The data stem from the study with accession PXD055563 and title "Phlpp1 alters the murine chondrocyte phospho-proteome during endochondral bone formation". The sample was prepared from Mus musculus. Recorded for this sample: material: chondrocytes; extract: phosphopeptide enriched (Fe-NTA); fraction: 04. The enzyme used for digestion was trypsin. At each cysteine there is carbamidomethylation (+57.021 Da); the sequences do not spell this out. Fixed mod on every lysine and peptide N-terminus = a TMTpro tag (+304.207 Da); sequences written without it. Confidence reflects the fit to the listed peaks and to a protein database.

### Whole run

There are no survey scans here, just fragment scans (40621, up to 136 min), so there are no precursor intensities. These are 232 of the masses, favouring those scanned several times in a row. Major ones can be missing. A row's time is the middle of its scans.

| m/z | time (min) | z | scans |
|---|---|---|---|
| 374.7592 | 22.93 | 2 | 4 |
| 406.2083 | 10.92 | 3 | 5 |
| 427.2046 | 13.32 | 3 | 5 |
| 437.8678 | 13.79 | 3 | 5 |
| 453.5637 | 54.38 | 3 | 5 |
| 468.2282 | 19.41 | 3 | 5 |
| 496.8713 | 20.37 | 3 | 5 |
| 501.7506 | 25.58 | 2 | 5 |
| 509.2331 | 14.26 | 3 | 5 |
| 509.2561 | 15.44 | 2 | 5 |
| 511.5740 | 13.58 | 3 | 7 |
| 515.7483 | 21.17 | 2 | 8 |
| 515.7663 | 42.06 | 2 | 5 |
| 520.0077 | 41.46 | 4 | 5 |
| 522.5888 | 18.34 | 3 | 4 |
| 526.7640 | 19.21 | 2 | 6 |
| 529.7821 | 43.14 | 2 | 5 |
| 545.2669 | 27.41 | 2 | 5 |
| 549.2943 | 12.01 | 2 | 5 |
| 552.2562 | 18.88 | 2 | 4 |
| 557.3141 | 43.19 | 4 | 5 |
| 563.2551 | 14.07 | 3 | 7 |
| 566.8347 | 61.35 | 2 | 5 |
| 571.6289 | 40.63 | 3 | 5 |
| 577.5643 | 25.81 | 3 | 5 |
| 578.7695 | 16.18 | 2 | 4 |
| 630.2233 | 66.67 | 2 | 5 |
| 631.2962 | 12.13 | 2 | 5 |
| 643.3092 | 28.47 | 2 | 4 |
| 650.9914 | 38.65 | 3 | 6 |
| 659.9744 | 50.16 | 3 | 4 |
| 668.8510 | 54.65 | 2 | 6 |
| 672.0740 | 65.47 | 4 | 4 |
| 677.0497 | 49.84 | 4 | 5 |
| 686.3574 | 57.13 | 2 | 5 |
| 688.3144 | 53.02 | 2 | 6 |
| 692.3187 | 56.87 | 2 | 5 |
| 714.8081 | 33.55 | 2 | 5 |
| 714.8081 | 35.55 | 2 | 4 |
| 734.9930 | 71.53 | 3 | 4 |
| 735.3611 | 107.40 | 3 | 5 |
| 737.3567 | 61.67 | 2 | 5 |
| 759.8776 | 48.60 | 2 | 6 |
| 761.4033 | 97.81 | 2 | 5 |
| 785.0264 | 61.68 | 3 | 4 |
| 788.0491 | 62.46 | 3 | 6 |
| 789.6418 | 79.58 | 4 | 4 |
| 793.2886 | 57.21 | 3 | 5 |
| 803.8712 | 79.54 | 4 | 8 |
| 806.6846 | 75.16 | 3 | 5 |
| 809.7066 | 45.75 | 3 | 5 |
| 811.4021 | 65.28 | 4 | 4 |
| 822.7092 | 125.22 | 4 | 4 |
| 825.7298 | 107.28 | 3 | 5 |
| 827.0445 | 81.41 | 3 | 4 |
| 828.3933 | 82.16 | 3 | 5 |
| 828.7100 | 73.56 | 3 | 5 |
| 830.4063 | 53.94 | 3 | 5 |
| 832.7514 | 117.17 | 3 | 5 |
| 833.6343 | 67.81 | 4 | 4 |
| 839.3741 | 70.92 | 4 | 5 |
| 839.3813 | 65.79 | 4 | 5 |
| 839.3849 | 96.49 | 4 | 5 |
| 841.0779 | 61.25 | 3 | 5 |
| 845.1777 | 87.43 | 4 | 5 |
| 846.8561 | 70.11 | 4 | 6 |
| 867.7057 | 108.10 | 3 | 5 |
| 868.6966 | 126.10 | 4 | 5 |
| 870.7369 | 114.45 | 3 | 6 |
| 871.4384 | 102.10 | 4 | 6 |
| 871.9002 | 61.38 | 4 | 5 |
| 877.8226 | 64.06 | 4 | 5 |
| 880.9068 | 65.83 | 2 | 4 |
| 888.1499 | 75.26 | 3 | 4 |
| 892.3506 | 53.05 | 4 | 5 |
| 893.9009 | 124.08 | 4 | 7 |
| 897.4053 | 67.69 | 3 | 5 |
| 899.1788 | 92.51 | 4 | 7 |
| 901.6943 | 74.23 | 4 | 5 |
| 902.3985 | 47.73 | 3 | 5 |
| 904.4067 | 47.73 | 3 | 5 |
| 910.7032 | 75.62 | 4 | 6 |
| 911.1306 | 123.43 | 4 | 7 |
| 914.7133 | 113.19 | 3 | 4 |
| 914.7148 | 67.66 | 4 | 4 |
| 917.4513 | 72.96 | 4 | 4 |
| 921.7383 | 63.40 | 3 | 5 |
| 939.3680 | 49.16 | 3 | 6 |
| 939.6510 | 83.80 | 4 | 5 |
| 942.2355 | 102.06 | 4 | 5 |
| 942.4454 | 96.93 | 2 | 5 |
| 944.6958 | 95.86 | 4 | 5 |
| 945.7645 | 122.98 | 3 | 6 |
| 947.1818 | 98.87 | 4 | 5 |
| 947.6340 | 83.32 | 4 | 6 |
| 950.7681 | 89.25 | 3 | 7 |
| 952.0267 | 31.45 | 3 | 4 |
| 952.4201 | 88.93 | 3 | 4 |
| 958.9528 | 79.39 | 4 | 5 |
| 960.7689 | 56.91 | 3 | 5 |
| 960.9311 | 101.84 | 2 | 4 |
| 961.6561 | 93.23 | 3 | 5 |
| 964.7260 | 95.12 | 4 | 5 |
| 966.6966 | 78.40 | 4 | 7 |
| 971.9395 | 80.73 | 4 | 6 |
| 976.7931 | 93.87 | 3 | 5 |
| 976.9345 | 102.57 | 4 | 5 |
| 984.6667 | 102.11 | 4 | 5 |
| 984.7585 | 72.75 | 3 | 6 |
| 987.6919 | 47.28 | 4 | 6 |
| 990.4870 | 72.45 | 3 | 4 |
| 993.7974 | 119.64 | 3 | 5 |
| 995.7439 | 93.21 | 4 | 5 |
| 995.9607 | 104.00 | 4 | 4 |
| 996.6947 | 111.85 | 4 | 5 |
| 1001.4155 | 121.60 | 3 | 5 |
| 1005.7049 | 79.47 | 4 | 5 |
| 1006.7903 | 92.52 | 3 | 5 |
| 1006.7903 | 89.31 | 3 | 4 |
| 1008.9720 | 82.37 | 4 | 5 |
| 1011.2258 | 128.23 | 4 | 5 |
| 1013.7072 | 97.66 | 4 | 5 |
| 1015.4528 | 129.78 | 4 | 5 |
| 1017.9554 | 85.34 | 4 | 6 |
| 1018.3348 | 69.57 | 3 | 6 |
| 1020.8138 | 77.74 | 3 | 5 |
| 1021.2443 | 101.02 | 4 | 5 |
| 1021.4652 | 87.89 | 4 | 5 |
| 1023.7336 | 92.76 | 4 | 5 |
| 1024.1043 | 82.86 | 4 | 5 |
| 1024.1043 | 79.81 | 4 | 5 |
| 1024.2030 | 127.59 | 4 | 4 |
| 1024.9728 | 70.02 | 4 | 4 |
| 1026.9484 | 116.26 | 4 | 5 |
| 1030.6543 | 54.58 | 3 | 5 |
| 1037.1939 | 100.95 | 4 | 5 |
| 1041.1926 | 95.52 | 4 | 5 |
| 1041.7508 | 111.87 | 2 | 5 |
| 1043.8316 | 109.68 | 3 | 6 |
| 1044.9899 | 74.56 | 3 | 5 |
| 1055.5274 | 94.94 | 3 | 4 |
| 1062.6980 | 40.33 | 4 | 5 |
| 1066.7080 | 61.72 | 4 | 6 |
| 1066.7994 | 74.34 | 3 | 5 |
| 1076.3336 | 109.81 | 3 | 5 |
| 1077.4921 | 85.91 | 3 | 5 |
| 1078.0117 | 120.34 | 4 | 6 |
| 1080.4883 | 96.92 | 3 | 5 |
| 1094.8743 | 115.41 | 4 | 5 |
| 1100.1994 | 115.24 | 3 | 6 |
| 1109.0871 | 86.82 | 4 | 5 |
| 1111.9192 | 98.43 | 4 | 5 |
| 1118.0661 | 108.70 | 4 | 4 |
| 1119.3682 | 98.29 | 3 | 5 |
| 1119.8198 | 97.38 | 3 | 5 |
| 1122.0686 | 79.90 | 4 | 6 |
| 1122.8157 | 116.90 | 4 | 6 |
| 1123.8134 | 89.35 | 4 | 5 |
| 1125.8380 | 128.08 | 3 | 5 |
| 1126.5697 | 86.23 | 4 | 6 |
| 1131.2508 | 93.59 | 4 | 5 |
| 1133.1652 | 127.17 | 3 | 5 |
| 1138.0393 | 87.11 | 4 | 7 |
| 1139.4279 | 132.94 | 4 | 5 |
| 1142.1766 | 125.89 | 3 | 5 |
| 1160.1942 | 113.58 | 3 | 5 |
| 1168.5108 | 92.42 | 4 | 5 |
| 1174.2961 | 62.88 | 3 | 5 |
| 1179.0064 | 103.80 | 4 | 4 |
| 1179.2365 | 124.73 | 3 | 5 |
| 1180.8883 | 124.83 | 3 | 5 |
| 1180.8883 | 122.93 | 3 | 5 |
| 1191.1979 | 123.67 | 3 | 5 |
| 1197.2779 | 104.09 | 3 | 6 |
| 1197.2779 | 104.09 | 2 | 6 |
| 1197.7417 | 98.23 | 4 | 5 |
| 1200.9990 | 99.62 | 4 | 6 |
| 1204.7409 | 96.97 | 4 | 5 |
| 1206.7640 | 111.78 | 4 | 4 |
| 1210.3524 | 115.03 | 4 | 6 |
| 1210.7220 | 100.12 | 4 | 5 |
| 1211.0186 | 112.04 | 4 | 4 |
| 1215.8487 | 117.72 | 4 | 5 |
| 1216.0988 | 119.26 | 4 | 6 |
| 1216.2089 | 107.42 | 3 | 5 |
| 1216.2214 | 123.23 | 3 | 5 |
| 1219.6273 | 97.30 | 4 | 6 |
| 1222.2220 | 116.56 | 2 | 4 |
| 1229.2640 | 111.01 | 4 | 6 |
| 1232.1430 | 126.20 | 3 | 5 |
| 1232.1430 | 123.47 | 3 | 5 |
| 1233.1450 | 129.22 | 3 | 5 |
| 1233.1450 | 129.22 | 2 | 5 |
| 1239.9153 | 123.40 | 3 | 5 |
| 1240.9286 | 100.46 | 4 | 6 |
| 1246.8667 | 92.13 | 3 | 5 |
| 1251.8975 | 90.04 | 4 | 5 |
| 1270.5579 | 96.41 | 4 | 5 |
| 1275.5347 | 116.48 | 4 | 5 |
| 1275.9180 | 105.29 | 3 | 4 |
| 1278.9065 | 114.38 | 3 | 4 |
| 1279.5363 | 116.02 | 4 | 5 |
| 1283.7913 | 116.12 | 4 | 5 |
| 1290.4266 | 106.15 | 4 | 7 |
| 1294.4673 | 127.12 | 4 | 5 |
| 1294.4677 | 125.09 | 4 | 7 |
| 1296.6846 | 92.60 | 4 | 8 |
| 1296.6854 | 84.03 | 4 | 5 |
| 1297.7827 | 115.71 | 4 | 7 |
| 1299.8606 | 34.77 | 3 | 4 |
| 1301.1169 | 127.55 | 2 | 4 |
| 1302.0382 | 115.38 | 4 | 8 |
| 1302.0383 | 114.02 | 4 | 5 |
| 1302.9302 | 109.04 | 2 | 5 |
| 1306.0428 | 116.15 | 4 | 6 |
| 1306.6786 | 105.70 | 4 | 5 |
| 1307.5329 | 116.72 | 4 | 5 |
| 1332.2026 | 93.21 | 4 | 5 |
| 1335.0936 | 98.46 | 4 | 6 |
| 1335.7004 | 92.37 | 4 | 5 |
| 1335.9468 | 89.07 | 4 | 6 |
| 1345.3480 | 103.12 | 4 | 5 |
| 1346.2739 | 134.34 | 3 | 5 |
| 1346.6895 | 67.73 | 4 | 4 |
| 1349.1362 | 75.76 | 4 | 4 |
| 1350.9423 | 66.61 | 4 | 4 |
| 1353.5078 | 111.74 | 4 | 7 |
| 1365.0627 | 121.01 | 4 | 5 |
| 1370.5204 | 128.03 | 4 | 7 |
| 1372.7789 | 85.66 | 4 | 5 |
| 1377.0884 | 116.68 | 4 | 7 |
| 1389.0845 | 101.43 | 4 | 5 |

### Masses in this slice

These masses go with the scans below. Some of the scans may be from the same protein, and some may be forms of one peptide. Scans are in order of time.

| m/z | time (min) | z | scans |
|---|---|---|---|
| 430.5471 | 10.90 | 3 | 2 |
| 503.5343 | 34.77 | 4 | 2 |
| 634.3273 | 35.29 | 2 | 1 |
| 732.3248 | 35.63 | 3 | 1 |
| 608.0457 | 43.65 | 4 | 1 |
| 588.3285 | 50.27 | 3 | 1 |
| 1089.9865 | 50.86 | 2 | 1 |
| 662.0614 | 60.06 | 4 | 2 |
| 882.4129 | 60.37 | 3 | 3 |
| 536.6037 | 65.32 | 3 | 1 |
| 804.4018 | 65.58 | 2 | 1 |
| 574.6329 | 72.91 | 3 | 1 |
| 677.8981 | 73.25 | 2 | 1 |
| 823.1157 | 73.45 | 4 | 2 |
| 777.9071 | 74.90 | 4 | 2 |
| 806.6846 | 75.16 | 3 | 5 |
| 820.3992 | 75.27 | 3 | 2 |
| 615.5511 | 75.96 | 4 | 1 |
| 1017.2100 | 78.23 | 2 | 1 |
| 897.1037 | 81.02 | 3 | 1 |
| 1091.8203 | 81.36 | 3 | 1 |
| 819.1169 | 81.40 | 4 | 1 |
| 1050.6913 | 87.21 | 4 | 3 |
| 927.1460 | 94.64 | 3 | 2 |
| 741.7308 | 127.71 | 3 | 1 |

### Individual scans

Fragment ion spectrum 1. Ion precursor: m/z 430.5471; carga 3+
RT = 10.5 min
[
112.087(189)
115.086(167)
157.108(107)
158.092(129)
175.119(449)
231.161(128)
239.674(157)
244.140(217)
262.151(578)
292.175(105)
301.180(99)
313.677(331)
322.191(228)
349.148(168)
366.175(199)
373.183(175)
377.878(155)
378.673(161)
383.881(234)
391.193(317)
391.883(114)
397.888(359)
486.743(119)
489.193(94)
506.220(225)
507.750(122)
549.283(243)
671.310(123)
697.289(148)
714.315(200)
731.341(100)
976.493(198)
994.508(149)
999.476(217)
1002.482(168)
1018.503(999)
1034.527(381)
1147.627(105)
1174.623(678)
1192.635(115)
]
Candidate sequences:
1. RS[Phospho]RDESR	0.98
Ion assignments: 112.09 (imm. R-NH3), 157.11 (y1-H2O), 158.09 (y1-NH3), 175.12 (y1), 231.16 (b1++), 244.14 (y2-H2O), 262.15 (y2), 366.18 (y6-H3PO4++), 373.18 (y3-H2O), 391.19 (y3), 397.89 (prec-H3PO4+++), 489.19 (y4-NH3), 506.22 (y4), 731.34 (y6-H3PO4)

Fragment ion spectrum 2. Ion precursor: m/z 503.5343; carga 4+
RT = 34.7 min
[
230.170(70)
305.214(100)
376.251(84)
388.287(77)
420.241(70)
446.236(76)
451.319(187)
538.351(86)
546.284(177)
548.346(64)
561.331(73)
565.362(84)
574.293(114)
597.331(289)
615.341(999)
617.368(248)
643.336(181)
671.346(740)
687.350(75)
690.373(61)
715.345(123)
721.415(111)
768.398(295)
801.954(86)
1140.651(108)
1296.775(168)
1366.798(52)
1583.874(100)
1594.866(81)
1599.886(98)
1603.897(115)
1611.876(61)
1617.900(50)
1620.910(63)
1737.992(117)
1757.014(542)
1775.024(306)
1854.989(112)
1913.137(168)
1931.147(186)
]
Candidate sequences:
1. SRS[Phospho]PSKDNK	0.85
Ion assignments: 305.21 (cleaved tag), 451.32 (y1), 548.35 (b2), 565.36 (y2), 617.37 (b3-H3PO4), 687.35 (a3), 715.35 (b3), 1296.78 (y6)

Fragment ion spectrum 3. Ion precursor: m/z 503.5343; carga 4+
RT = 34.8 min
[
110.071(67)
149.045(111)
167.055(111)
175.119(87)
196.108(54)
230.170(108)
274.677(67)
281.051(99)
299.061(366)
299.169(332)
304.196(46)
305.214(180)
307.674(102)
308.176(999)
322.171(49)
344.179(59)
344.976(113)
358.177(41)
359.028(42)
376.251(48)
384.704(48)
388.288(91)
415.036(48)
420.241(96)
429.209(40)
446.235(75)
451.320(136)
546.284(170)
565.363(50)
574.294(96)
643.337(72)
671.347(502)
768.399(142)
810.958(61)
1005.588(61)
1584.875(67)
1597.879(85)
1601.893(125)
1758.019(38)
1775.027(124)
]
Candidate sequences:
1. SRS[Phospho]PSKDNK	0.75
2. SRSPS[Phospho]KDNK	0.05
3. S[Phospho]RSPSKDNK	0.05
Localization is not certain.
Ion assignments, assuming the first: 274.68 (b2++), 305.21 (cleaved tag), 358.18 (b3++), 451.32 (y1), 565.36 (y2), 1601.89 (y8-H2O)

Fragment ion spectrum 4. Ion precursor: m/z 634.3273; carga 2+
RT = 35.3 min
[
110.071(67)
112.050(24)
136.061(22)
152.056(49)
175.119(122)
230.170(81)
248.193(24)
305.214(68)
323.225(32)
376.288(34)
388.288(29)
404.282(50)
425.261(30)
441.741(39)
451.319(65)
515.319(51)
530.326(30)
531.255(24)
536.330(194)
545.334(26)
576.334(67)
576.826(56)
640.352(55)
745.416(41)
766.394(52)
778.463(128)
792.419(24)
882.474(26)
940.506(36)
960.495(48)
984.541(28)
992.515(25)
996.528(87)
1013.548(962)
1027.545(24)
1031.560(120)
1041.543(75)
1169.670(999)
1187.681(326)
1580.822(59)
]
Candidate sequences:
1. VGS[Phospho]SQHLR	0.90
Ion assignments: 110.07 (imm. H), 175.12 (y1), 305.21 (cleaved tag), 376.29 (a1), 404.28 (b1), 425.26 (y3), 441.74 (b6-H3PO4++), 530.33 (b3-H3PO4), 640.35 (y5), 745.42 (b5-H3PO4), 766.39 (y7-H3PO4), 882.47 (b6-H3PO4)

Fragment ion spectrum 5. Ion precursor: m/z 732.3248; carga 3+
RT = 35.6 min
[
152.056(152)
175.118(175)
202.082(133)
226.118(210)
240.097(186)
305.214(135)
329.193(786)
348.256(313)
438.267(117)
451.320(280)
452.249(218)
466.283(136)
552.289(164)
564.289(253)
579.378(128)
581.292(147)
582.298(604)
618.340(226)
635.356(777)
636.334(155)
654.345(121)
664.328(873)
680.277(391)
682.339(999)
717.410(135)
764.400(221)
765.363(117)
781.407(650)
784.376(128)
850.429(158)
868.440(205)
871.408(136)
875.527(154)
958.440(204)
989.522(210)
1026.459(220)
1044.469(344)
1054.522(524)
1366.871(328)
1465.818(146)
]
Candidate sequences:
1. M[Oxidation]ETVSNASSSSNPSS[Phospho]PGR	0.95
2. M[Oxidation]ETVSNASSSSNPS[Phospho]SPGR	0.05
Localization is not certain.
Ion assignments, assuming the first: 175.12 (y1), 202.08 (internal-SN), 305.21 (cleaved tag), 329.19 (y3), 452.25 (b1), 581.29 (b2), 582.30 (y6-H3PO4), 618.34 (b3-CH4SO), 654.35 (a3), 664.33 (b3-H2O), 680.28 (y6), 682.34 (b3), 717.41 (b4-CH4SO), 781.41 (b4), 850.43 (b5-H2O), 868.44 (b5), 989.52 (b7-CH4SO), 1044.47 (y11-H3PO4)

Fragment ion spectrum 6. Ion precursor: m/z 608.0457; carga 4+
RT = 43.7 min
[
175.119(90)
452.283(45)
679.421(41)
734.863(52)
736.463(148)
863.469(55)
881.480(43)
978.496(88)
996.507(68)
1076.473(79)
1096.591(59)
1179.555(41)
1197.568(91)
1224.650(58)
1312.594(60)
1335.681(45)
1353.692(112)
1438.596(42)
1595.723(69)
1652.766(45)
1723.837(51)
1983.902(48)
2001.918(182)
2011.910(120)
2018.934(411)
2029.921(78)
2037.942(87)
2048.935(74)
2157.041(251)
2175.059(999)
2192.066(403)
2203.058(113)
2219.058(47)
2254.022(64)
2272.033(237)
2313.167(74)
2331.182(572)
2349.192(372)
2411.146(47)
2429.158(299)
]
Candidate sequences:
1. FARS[Phospho]DDEQSSADKER	0.99
Ion assignments: 175.12 (y1), 452.28 (b1), 679.42 (b3), 734.86 (y10++), 736.46 (y3), 863.47 (b5-H3PO4), 978.50 (b6-H3PO4), 1076.47 (b6), 1096.59 (y7), 1224.65 (y8), 1335.68 (y9-H2O), 1353.69 (y9), 1595.72 (b12-H3PO4), 1652.77 (y12-H3PO4), 2429.16 (prec)

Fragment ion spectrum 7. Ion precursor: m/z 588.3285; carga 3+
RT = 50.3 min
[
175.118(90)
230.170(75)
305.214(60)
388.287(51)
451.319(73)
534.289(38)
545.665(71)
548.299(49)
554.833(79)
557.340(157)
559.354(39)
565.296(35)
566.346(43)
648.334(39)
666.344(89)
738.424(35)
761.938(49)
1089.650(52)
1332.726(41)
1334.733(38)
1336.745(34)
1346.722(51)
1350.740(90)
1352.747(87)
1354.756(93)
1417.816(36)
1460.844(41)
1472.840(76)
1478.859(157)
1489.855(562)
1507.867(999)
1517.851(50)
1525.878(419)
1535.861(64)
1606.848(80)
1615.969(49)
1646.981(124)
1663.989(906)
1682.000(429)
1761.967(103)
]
Candidate sequences:
1. S[Phospho]SSQKPALTR	0.35
2. SSS[Phospho]QKPALTR	0.30
3. SS[Phospho]SQKPALTR	0.25
Localization is not certain.
Ion assignments, assuming the first: 175.12 (y1), 305.21 (cleaved tag), 548.30 (b3-H3PO4), 554.83 (b5-H3PO4++), 557.34 (y5), 559.35 (y7++)

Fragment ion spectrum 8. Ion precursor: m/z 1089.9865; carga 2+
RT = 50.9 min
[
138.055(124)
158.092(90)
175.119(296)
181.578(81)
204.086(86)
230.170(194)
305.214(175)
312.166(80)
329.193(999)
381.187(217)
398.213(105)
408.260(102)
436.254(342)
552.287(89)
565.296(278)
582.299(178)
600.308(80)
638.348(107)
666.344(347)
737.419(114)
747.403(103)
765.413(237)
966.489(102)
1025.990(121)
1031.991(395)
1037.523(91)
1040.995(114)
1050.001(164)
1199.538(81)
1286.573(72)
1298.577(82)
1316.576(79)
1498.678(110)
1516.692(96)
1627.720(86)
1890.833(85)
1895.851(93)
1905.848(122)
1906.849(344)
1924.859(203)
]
Against scan 5, the neutral mass is about 15.99 Da lighter. Recurring here: scan 5's y1 and y3. Moved by the same mass: scan 5's b1 to 436.25, b2 to 565.30, b3 to 666.34, b4 to 765.41.
Candidate sequences:
1. METVSNASSSSNPSS[Phospho]PGR	0.80
2. METVSNASSSS[Phospho]NPSSPGR	0.05
Localization is not certain.
Ion assignments, assuming the first: 158.09 (y1-NH3), 175.12 (y1), 305.21 (cleaved tag), 312.17 (y3-NH3), 329.19 (y3), 398.21 (y4-H3PO4), 408.26 (a1), 436.25 (b1), 565.30 (b2), 582.30 (y6-H3PO4), 638.35 (a3), 666.34 (b3), 737.42 (a4), 747.40 (b4-H2O), 765.41 (b4), 966.49 (b6), 1037.52 (b7), 1041.00 (prec-H3PO4++), 1316.58 (y14-H3PO4), 1516.69 (y16-H3PO4)

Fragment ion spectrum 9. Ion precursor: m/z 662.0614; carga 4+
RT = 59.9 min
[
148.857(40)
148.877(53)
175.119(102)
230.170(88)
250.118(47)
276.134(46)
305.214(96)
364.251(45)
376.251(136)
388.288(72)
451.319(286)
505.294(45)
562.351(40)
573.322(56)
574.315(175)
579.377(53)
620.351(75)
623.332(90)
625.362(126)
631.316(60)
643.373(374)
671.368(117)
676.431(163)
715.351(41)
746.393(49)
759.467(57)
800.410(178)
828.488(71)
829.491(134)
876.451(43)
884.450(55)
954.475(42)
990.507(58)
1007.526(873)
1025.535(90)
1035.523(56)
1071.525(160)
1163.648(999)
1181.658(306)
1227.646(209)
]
Candidate sequences:
1. AES[Phospho]PETSAVESTQST[Phospho]PQK	0.60
2. AES[Phospho]PETS[Phospho]AVESTQSTPQK	0.10
3. AES[Phospho]PETSAVESTQS[Phospho]TPQK	0.10
4. AES[Phospho]PET[Phospho]SAVESTQSTPQK	0.05
Localization is not certain.
Ion assignments, assuming the first: 305.21 (cleaved tag), 376.25 (b1), 451.32 (y1), 505.29 (b2), 562.35 (y2-NH3), 574.32 (b3-H3PO4), 579.38 (y2), 671.37 (b4-H3PO4), 676.43 (y3), 759.47 (y4-H3PO4), 800.41 (b5-H3PO4)

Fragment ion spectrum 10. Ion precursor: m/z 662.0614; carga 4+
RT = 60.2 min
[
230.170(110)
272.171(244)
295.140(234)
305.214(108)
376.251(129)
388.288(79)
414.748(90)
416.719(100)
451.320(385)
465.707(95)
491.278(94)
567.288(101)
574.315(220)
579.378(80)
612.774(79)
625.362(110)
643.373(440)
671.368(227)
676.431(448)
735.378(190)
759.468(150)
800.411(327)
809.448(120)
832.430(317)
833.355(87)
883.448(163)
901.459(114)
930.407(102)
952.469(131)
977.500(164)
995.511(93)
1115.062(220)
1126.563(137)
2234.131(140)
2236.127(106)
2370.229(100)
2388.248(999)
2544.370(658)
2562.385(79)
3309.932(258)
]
Candidate sequences:
1. AES[Phospho]PETSAVESTQST[Phospho]PQK	0.75
2. AES[Phospho]PETS[Phospho]AVESTQSTPQK	0.05
3. AES[Phospho]PETSAVESTQS[Phospho]TPQK	0.05
Localization is not certain.
Ion assignments, assuming the first: 305.21 (cleaved tag), 376.25 (b1), 451.32 (y1), 574.32 (b3-H3PO4), 579.38 (y2), 671.37 (b4-H3PO4), 676.43 (y3), 759.47 (y4-H3PO4), 800.41 (b5-H3PO4), 901.46 (b6-H3PO4)

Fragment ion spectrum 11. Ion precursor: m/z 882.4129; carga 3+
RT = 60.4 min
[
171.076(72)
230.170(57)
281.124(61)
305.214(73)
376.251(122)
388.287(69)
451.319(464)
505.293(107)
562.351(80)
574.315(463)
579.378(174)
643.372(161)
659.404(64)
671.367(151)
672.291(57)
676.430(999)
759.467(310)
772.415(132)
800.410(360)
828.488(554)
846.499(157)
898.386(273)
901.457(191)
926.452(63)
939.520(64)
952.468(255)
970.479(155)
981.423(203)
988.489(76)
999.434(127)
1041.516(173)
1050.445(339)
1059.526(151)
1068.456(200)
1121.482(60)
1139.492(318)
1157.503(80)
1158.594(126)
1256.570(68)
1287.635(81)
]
Candidate sequences:
1. AES[Phospho]PETSAVESTQST[Phospho]PQK	0.90
2. AES[Phospho]PETSAVESTQS[Phospho]TPQK	0.05
Localization is not certain.
Ion assignments, assuming the first: 305.21 (cleaved tag), 376.25 (b1), 451.32 (y1), 505.29 (b2), 562.35 (y2-NH3), 574.32 (b3-H3PO4), 579.38 (y2), 659.40 (y3-NH3), 671.37 (b4-H3PO4), 672.29 (b3), 676.43 (y3), 759.47 (y4-H3PO4), 800.41 (b5-H3PO4), 846.50 (y5-H3PO4), 898.39 (b5), 901.46 (b6-H3PO4), 981.42 (b6-H2O), 988.49 (b7-H3PO4), 999.43 (b6), 1059.53 (b8-H3PO4), 1068.46 (b7-H2O), 1139.49 (b8-H2O), 1157.50 (b8), 1158.59 (b9-H3PO4), 1256.57 (b9), 1287.64 (b10-H3PO4)

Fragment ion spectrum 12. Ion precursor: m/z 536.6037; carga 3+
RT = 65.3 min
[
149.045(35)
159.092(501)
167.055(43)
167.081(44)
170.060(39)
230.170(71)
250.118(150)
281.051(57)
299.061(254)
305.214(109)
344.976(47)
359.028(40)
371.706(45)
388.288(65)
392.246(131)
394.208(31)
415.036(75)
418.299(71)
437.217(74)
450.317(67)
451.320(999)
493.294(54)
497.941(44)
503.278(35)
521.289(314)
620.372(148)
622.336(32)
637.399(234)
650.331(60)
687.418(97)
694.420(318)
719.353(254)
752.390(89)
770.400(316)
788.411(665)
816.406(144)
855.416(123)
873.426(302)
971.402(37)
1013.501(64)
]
Candidate sequences:
1. SEES[Phospho]PGWK	0.99
Ion assignments: 159.09 (imm. W), 305.21 (cleaved tag), 392.25 (b1), 451.32 (y1), 493.29 (a2), 503.28 (b2-H2O), 521.29 (b2), 620.37 (y2-NH3), 622.34 (a3), 637.40 (y2), 650.33 (b3), 694.42 (y3), 719.35 (b4-H3PO4), 816.41 (b5-H3PO4), 873.43 (b6-H3PO4), 971.40 (b6)

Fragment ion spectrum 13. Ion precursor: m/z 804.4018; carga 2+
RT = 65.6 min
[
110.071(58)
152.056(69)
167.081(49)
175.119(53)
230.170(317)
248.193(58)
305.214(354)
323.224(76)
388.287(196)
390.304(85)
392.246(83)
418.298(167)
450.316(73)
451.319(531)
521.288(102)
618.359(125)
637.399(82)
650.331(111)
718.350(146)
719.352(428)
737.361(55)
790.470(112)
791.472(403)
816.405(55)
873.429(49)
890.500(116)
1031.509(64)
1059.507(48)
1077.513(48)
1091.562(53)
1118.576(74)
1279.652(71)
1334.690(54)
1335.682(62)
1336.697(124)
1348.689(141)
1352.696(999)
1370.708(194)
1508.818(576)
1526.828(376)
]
The same neutral mass as scan 12, at another charge and at about the same time. Shared peaks include that scan's b1, b2, b3, y1 and y2.
Candidate sequences:
1. SEES[Phospho]PGWK	0.99
Ion assignments: 305.21 (cleaved tag), 392.25 (b1), 451.32 (y1), 521.29 (b2), 637.40 (y2), 650.33 (b3), 719.35 (b4-H3PO4), 791.47 (y4), 816.41 (b5-H3PO4), 873.43 (b6-H3PO4), 1059.51 (b7-H3PO4), 1118.58 (y7-H3PO4)

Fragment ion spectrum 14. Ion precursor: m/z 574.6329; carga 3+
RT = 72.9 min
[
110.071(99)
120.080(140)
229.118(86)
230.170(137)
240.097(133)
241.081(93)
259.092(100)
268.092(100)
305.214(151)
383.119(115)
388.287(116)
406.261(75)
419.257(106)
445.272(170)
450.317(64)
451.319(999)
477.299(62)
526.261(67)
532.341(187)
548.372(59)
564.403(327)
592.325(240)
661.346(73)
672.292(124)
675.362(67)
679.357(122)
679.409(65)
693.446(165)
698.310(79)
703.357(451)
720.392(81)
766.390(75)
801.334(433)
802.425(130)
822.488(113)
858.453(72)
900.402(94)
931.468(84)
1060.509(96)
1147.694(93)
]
Candidate sequences:
1. S[Phospho]AEEVEEIK	0.99
Ion assignments: 229.12 (internal-EV), 241.08 (internal-EE-H2O), 259.09 (internal-EE), 305.21 (cleaved tag), 445.27 (b2-H3PO4), 451.32 (y1), 564.40 (y2), 672.29 (b3), 693.45 (y3), 703.36 (b4-H3PO4), 801.33 (b4), 802.43 (b5-H3PO4), 822.49 (y4), 900.40 (b5), 931.47 (b6-H3PO4), 1060.51 (b7-H3PO4)

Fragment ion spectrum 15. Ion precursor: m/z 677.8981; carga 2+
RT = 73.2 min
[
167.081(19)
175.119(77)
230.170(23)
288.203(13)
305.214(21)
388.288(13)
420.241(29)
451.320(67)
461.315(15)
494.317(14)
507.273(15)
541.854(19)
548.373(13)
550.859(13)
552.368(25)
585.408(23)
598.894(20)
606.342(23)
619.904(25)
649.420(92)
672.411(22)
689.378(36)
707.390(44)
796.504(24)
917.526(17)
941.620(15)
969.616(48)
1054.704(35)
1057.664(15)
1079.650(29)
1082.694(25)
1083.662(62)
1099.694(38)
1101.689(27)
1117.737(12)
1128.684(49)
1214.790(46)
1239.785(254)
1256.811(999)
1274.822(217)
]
Candidate sequences:
1. RAAS[Phospho]ALLLR	0.90
Ion assignments: 175.12 (y1), 288.20 (y2), 305.21 (cleaved tag), 461.32 (b1), 541.85 (b8-H3PO4++), 585.41 (y5), 672.41 (b4-H3PO4), 796.50 (y8-H3PO4), 969.62 (b7-H3PO4), 1082.69 (b8-H3PO4)

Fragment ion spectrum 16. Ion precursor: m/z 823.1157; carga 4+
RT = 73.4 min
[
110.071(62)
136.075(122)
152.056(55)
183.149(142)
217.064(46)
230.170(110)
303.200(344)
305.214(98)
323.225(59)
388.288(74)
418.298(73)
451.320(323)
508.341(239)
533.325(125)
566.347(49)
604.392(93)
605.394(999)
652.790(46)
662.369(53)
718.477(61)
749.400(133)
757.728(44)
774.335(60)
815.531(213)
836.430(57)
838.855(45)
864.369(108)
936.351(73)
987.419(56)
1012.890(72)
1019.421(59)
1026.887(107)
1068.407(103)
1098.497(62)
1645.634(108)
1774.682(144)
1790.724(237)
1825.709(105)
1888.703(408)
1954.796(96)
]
Candidate sequences:
1. LDSSEM[Oxidation]DHS[Phospho]ENEDYTM[Oxidation]SSPLPGK	0.98
Ion assignments: 110.07 (imm. H), 136.08 (imm. Y), 303.20 (y3++), 305.21 (cleaved tag), 418.30 (b1), 451.32 (y1), 508.34 (y2), 533.33 (b2), 605.39 (y3), 652.79 (b9-H3PO4++), 718.48 (y4), 774.34 (b11-H3PO4++), 815.53 (y5), 836.43 (b5), 838.86 (b12-H3PO4++), 936.35 (b13-H2O++), 1026.89 (b14++), 1068.41 (b15-H2O++), 1098.50 (b7), 1645.63 (b11), 1774.68 (b12), 1825.71 (b13-CH4SO), 1954.80 (b14-H3PO4)

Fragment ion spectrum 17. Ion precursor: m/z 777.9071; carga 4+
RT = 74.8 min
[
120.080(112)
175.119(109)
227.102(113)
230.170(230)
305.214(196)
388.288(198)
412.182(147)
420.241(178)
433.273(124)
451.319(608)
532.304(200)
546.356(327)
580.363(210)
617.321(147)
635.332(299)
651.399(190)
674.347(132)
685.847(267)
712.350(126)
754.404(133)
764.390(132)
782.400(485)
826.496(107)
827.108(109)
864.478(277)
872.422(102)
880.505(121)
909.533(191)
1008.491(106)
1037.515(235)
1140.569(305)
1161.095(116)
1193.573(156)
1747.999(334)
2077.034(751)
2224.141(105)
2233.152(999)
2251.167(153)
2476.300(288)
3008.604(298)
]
Candidate sequences:
1. DQSFPEGQPS[Phospho]PLKETQAEK	0.99
Ion assignments: 120.08 (imm. F), 305.21 (cleaved tag), 412.18 (internal-PEGQ), 420.24 (b1), 451.32 (y1), 580.36 (y2), 617.32 (b3-H2O), 635.33 (b3), 651.40 (y3), 754.40 (a4), 764.39 (b4-H2O), 782.40 (b4), 826.50 (y9++), 880.51 (y5), 909.53 (y11-H3PO4++), 1008.49 (b6), 1193.57 (b8)

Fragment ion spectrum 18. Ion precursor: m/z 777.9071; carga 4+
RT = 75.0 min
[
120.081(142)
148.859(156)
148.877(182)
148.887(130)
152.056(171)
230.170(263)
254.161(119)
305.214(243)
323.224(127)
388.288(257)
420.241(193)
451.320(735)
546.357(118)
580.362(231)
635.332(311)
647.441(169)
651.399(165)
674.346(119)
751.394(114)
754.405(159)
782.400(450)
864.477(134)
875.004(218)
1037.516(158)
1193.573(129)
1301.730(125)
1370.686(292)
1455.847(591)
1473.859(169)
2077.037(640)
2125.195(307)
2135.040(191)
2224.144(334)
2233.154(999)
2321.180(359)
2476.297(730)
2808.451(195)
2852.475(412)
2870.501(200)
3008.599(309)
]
The same precursor as scan 17 and at about the same time. The peaks in common include that scan's b1, b3, b4, b8, y1, y2 and y3.
Candidate sequences:
1. DQSFPEGQPS[Phospho]PLKETQAEK	0.55
2. DQSFPEGQPSPLKET[Phospho]QAEK	0.30
Localization is not certain.
Ion assignments, assuming the first: 120.08 (imm. F), 305.21 (cleaved tag), 420.24 (b1), 451.32 (y1), 580.36 (y2), 635.33 (b3), 651.40 (y3), 754.41 (a4), 782.40 (b4), 1193.57 (b8)

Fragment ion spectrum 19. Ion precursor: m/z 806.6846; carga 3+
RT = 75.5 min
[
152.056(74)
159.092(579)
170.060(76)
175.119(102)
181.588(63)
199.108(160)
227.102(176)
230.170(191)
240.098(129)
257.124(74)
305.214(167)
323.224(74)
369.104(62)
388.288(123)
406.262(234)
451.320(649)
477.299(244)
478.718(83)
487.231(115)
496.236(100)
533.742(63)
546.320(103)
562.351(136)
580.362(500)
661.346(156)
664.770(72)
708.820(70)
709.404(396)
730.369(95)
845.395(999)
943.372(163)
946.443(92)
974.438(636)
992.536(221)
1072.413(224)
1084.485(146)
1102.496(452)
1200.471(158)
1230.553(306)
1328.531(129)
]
Candidate sequences:
1. TAS[Phospho]DS[Phospho]DEQQWPEEK	0.99
Ion assignments: 159.09 (imm. W), 199.11 (internal-PE-CO), 227.10 (internal-PE), 257.12 (internal-QQ), 305.21 (cleaved tag), 406.26 (b1), 451.32 (y1), 477.30 (b2), 546.32 (b3-H3PO4), 562.35 (y2-H2O), 580.36 (y2), 661.35 (b4-H3PO4), 709.40 (y3), 943.37 (b6-H3PO4), 992.54 (y5), 1072.41 (b7-H3PO4), 1200.47 (b8-H3PO4), 1328.53 (b9-H3PO4)

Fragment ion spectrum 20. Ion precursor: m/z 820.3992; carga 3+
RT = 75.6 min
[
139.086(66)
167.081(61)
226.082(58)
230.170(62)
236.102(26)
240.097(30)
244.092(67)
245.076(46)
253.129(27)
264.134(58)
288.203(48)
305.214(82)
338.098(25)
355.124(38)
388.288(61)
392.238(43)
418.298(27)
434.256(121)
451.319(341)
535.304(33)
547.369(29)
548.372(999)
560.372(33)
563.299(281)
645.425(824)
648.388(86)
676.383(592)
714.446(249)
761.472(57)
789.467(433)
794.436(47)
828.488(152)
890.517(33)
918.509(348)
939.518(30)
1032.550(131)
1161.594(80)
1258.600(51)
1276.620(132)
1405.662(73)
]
Candidate sequences:
1. EELLENEDEQNS[Phospho]PPK	0.99
Ion assignments: 226.08 (internal-EN-H2O), 244.09 (internal-EN), 245.08 (internal-ED), 305.21 (cleaved tag), 434.26 (b1), 451.32 (y1), 535.30 (a2), 548.37 (y2), 563.30 (b2), 645.43 (y3), 648.39 (a3), 676.38 (b3), 714.45 (y4-H3PO4), 761.47 (a4), 789.47 (b4), 828.49 (y5-H3PO4), 890.52 (a5), 918.51 (b5), 1032.55 (b6), 1161.59 (b7), 1258.60 (b8-H2O), 1276.62 (b8), 1405.66 (b9)

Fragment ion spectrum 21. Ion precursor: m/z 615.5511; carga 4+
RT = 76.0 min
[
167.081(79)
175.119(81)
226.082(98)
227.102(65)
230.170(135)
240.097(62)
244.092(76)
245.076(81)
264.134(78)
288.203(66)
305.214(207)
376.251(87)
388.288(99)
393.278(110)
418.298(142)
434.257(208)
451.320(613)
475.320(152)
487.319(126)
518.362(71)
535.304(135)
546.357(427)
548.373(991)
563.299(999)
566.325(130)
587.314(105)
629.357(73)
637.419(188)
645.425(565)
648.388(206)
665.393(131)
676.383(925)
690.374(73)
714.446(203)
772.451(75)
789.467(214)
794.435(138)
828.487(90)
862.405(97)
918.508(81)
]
Same neutral mass as scan 20, at another charge and at about the same time. The peaks in common include scan 20's b1, b2, b3, b4, b5, y1, y2 and y3.
Candidate sequences:
1. EELLENEDEQNS[Phospho]PPK	0.99
Ion assignments: 226.08 (internal-EN-H2O), 244.09 (internal-EN), 245.08 (internal-ED), 305.21 (cleaved tag), 434.26 (b1), 451.32 (y1), 535.30 (a2), 548.37 (y2), 563.30 (b2), 645.43 (y3), 648.39 (a3), 676.38 (b3), 714.45 (y4-H3PO4), 789.47 (b4), 828.49 (y5-H3PO4), 918.51 (b5)

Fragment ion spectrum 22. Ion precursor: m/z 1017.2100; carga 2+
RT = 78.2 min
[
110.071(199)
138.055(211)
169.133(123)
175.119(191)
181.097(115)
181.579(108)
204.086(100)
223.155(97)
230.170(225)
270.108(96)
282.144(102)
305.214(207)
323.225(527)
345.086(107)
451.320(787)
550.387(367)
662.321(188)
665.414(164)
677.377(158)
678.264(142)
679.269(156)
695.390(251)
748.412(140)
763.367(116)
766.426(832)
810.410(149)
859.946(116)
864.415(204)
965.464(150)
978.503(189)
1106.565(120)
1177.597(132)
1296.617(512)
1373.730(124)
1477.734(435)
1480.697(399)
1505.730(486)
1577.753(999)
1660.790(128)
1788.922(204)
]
Candidate sequences: no reliable match

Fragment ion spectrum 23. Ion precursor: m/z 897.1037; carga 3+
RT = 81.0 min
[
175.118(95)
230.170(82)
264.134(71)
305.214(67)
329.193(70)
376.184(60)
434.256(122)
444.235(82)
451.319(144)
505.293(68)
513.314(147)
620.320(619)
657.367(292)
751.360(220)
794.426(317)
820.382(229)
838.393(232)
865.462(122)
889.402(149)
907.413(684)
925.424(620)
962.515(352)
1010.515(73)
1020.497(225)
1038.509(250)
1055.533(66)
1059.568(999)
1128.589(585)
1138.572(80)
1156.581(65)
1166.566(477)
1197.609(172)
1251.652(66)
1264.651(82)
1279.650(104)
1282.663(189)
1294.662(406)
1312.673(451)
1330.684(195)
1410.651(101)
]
Candidate sequences:
1. EADMSSIQIPSS[Phospho]PPAHGSPQLR	0.95
Ion assignments: 175.12 (y1), 305.21 (cleaved tag), 434.26 (b1), 505.29 (b2), 513.31 (y4), 620.32 (b3), 657.37 (y6), 751.36 (b4), 794.43 (y7), 820.38 (b5-H2O), 838.39 (b5), 865.46 (y8), 907.41 (b6-H2O), 925.42 (b6), 962.52 (y9), 1010.52 (a7), 1020.50 (b7-H2O), 1038.51 (b7), 1059.57 (y10), 1128.59 (y11-H3PO4), 1138.57 (a8), 1166.57 (b8), 1251.65 (a9), 1279.65 (b9), 1312.67 (y13-H3PO4), 1410.65 (y13)

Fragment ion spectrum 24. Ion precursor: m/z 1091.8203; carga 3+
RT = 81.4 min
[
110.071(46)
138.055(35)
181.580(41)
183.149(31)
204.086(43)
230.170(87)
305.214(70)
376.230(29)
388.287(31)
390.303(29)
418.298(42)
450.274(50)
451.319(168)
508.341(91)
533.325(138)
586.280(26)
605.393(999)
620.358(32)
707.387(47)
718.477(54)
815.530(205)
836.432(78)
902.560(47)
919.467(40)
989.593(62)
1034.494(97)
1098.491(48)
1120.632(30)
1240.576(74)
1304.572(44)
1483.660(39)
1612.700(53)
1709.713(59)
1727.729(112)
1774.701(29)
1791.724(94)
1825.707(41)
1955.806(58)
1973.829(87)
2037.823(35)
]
Against scan 16, the neutral mass is about 15.99 Da lighter. The peaks in common include scan 16's b2, b5, b7, y1, y2, y3, y4 and y5.
Candidate sequences:
1. LDSSEM[Oxidation]DHS[Phospho]ENEDYTMSSPLPGK	0.95
Ion assignments: 110.07 (imm. H), 305.21 (cleaved tag), 390.30 (a1), 418.30 (b1), 451.32 (y1), 508.34 (y2), 533.33 (b2), 605.39 (y3), 620.36 (b3), 707.39 (b4), 718.48 (y4), 815.53 (y5), 836.43 (b5), 902.56 (y6), 919.47 (b6-CH4SO), 989.59 (y7), 1034.49 (b7-CH4SO), 1098.49 (b7), 1120.63 (y8), 1304.57 (b9-H3PO4), 1791.72 (b13-H3PO4), 1825.71 (b13-CH4SO)

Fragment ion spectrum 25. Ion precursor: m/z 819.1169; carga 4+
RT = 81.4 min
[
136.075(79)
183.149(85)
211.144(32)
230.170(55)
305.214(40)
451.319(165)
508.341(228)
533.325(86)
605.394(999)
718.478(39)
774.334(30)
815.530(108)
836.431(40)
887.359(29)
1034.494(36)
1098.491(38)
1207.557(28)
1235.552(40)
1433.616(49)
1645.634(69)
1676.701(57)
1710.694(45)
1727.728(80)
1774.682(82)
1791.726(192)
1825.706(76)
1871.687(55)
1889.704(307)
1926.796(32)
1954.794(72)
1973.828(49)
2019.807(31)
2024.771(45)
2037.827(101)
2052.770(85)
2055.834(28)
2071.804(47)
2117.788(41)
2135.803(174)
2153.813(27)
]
The same neutral mass as scan 24, in a different charge state and at about the same time. Recurring here: scan 24's b2, b5, b7, y1, y2, y3, y4 and y5.
Candidate sequences:
1. LDSSEM[Oxidation]DHS[Phospho]ENEDYTMSSPLPGK	0.99
Ion assignments: 136.08 (imm. Y), 183.15 (internal-PL-CO), 211.14 (internal-PL), 305.21 (cleaved tag), 451.32 (y1), 508.34 (y2), 533.33 (b2), 605.39 (y3), 718.48 (y4), 774.33 (b11-H3PO4++), 815.53 (y5), 836.43 (b5), 1034.49 (b7-CH4SO), 1098.49 (b7), 1207.56 (a8), 1235.55 (b8), 1433.62 (b10-H3PO4), 1645.63 (b11), 1676.70 (b12-H3PO4), 1774.68 (b12), 1791.73 (b13-H3PO4), 1825.71 (b13-CH4SO), 1871.69 (b13-H2O), 1889.70 (b13), 1954.79 (b14-H3PO4), 2024.77 (a14), 2052.77 (b14), 2055.83 (b15-H3PO4), 2135.80 (b15-H2O), 2153.81 (b15)

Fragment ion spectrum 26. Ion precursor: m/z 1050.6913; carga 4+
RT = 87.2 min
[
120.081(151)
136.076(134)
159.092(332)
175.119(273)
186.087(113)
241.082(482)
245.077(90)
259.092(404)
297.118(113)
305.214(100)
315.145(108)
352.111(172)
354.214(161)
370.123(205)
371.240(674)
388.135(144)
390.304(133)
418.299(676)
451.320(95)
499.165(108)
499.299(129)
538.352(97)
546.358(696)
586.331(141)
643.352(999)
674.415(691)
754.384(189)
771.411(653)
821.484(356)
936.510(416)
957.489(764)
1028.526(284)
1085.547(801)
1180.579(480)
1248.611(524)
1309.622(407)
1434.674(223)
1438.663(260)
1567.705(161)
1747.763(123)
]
Candidate sequences:
1. IQQFDDEEEEEEEGQGSAES[Phospho]DGEYGAWQGSQPVR	0.65
2. IQQFDDEEEEEEEGQGS[Phospho]AESDGEYGAWQGSQPVR	0.35
Localization is not certain.
Ion assignments, assuming the first: 120.08 (imm. F), 136.08 (imm. Y), 159.09 (imm. W), 175.12 (y1), 186.09 (internal-GQ), 241.08 (internal-EE-H2O), 245.08 (internal-DE), 259.09 (internal-EE), 305.21 (cleaved tag), 315.15 (internal-WQ), 354.21 (y3-NH3), 370.12 (internal-EEE-H2O), 371.24 (y3), 388.14 (internal-EEE), 390.30 (a1), 418.30 (b1), 499.30 (y4), 546.36 (b2), 586.33 (y5), 643.35 (y6), 674.42 (b3), 754.38 (y7-NH3), 771.41 (y7), 821.48 (b4), 936.51 (b5), 957.49 (y8), 1028.53 (y9), 1085.55 (y10), 1180.58 (b7), 1248.61 (y11), 1309.62 (b8), 1434.67 (y13), 1438.66 (b9), 1567.71 (b10), 1747.76 (y16-H3PO4)

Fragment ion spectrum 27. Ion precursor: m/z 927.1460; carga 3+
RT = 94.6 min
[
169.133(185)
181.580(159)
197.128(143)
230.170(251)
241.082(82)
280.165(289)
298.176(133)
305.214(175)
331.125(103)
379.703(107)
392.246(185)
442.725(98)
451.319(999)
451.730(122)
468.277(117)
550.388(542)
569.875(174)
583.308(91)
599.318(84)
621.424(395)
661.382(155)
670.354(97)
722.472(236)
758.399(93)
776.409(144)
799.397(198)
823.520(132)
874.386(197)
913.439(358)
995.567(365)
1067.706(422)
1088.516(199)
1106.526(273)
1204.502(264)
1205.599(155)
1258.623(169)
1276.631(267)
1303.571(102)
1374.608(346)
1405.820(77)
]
Candidate sequences:
1. SSS[Phospho]LDSGADVAPVTLGDTTAVK	0.55
2. SS[Phospho]SLDSGADVAPVTLGDTTAVK	0.40
Localization is not certain.
Ion assignments, assuming the first: 169.13 (internal-PV-CO), 197.13 (internal-PV), 280.17 (internal-PVT-H2O), 298.18 (internal-PVT), 305.21 (cleaved tag), 331.13 (internal-DSGA), 392.25 (b1), 451.32 (y1), 468.28 (internal-PVTLG), 550.39 (y2), 583.31 (internal-PVTLGD), 621.42 (y3), 661.38 (b4-H3PO4), 722.47 (y4), 776.41 (b5-H3PO4), 823.52 (y5), 874.39 (b5), 995.57 (y7), 1106.53 (b9-H3PO4), 1204.50 (b9), 1205.60 (b10-H3PO4), 1276.63 (b11-H3PO4), 1303.57 (b10), 1374.61 (b11), 1405.82 (y11)

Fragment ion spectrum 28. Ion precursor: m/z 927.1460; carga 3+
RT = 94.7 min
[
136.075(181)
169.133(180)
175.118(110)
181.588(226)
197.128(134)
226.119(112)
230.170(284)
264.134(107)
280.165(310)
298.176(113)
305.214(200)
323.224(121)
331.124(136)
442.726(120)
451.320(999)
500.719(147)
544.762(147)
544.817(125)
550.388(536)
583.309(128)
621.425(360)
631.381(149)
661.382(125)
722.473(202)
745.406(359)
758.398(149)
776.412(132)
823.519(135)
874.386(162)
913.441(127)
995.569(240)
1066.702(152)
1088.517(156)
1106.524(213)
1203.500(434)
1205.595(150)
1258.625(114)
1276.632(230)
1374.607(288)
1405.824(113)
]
Candidate sequences:
1. SSS[Phospho]LDSGADVAPVTLGDTTAVK	0.40
2. SS[Phospho]SLDSGADVAPVTLGDTTAVK	0.35
3. S[Phospho]SSLDSGADVAPVTLGDTTAVK	0.25
Localization is not certain.
Ion assignments, assuming the first: 169.13 (internal-PV-CO), 197.13 (internal-PV), 280.17 (internal-PVT-H2O), 298.18 (internal-PVT), 305.21 (cleaved tag), 331.12 (internal-DSGA), 451.32 (y1), 550.39 (y2), 583.31 (internal-PVTLGD), 621.43 (y3), 661.38 (b4-H3PO4), 722.47 (y4), 776.41 (b5-H3PO4), 823.52 (y5), 874.39 (b5), 995.57 (y7), 1106.52 (b9-H3PO4), 1205.60 (b10-H3PO4), 1276.63 (b11-H3PO4), 1374.61 (b11), 1405.82 (y11)

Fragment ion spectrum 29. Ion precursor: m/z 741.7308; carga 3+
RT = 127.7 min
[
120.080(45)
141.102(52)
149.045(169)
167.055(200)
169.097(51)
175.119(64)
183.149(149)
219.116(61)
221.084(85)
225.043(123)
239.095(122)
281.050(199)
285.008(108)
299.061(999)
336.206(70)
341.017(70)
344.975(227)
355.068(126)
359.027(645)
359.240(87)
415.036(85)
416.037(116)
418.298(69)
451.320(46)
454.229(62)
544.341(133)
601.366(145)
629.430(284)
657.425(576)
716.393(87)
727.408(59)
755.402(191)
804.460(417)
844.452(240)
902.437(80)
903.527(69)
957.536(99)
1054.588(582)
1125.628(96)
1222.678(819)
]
Candidate sequences:
1. LS[Phospho]GIM[Oxidation]VPAPIQDLEALR	0.99
Ion assignments: 141.10 (internal-PA-CO), 169.10 (internal-PA), 175.12 (y1), 359.24 (y3), 418.30 (b1), 454.23 (internal-PIQD), 544.34 (b3-H3PO4), 601.37 (y5), 657.43 (b4-H3PO4), 716.39 (y6), 727.41 (a4), 755.40 (b4), 804.46 (b5-H3PO4), 844.45 (y7), 902.44 (b5), 903.53 (b6-H3PO4), 957.54 (y8), 1054.59 (y9), 1125.63 (y10), 1222.68 (y11)

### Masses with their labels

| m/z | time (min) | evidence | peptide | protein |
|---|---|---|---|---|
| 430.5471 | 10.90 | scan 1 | RS[Phospho]RDESR | Srsf4 |
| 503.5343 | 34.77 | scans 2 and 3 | SRS[Phospho]PSKDNK | Srsf4 |
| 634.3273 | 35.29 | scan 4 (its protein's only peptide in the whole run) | VGS[Phospho]SQHLR | Predicted gene 7694 (J3QNH8) (rests on one peptide) |
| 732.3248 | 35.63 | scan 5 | M[Oxidation]ETVSNASSSSNPSS[Phospho]PGR (site uncertain) | Pds5b |
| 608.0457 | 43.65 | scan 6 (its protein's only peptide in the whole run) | FARS[Phospho]DDEQSSADKER | Arnt (rests on one peptide) |
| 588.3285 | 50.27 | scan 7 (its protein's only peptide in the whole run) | S[Phospho]SSQKPALTR (site uncertain) | Arb2a (rests on one peptide) |
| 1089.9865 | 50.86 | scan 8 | METVSNASSSSNPSS[Phospho]PGR (site uncertain) | Pds5b |
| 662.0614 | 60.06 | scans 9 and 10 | AES[Phospho]PETSAVESTQST[Phospho]PQK (site uncertain) | Pds5b |
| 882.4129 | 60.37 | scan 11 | AES[Phospho]PETSAVESTQST[Phospho]PQK (site uncertain) | Pds5b |
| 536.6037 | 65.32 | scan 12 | SEES[Phospho]PGWK | Rrp15 |
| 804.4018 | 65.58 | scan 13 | SEES[Phospho]PGWK | Rrp15 |
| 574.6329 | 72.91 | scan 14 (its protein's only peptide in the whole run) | S[Phospho]AEEVEEIK | Ppil4 (rests on one peptide) |
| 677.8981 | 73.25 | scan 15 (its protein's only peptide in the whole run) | RAAS[Phospho]ALLLR | Iscu (rests on one peptide) |
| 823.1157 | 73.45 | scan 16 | LDSSEM[Oxidation]DHS[Phospho]ENEDYTM[Oxidation]SSPLPGK | Pds5b |
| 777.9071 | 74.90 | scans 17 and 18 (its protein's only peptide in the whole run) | DQSFPEGQPS[Phospho]PLKETQAEK | Recql5 (rests on one peptide) |
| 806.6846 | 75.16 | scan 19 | TAS[Phospho]DS[Phospho]DEQQWPEEK | Pds5b |
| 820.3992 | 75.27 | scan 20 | EELLENEDEQNS[Phospho]PPK | Pds5b |
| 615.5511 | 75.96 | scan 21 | EELLENEDEQNS[Phospho]PPK | Pds5b |
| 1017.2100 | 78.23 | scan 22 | unknown | - |
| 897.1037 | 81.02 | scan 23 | EADMSSIQIPSS[Phospho]PPAHGSPQLR | Ppp6r1 |
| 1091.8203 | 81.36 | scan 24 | LDSSEM[Oxidation]DHS[Phospho]ENEDYTMSSPLPGK | Pds5b |
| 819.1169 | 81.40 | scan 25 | LDSSEM[Oxidation]DHS[Phospho]ENEDYTMSSPLPGK | Pds5b |
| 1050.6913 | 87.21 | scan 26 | IQQFDDEEEEEEEGQGSAES[Phospho]DGEYGAWQGSQPVR (site uncertain) | Ppp6r1 |
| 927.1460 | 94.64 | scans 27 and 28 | SSS[Phospho]LDSGADVAPVTLGDTTAVK (site uncertain) | Kmt2a |
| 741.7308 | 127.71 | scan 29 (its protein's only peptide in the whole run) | LS[Phospho]GIM[Oxidation]VPAPIQDLEALR | Atxn10 (rests on one peptide) |

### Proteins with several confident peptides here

- Scans 1, 2 and 3: 2 peptides of Serine/arginine-rich splicing factor 4 (Srsf4, Q8VE97). These scans cover residues 247-255 and 356-362 of its 489 residues.
- Scans 5, 8, 9, 10, 11, 16, 19, 20, 21, 24 and 25: 5 peptides of Sister chromatid cohesion protein PDS5 homolog B (Pds5b, Q4VA53). These scans cover residues 1152-1169, 1174-1196, 1253-1266, 1270-1284 and 1354-1371 of its 1446 residues.
- Scans 23 and 26: 2 peptides of Serine/threonine-protein phosphatase 6 regulatory subunit 1 (Ppp6r1, Q7TSI3). These scans cover residues 617-650 and 728-749 of its 856 residues.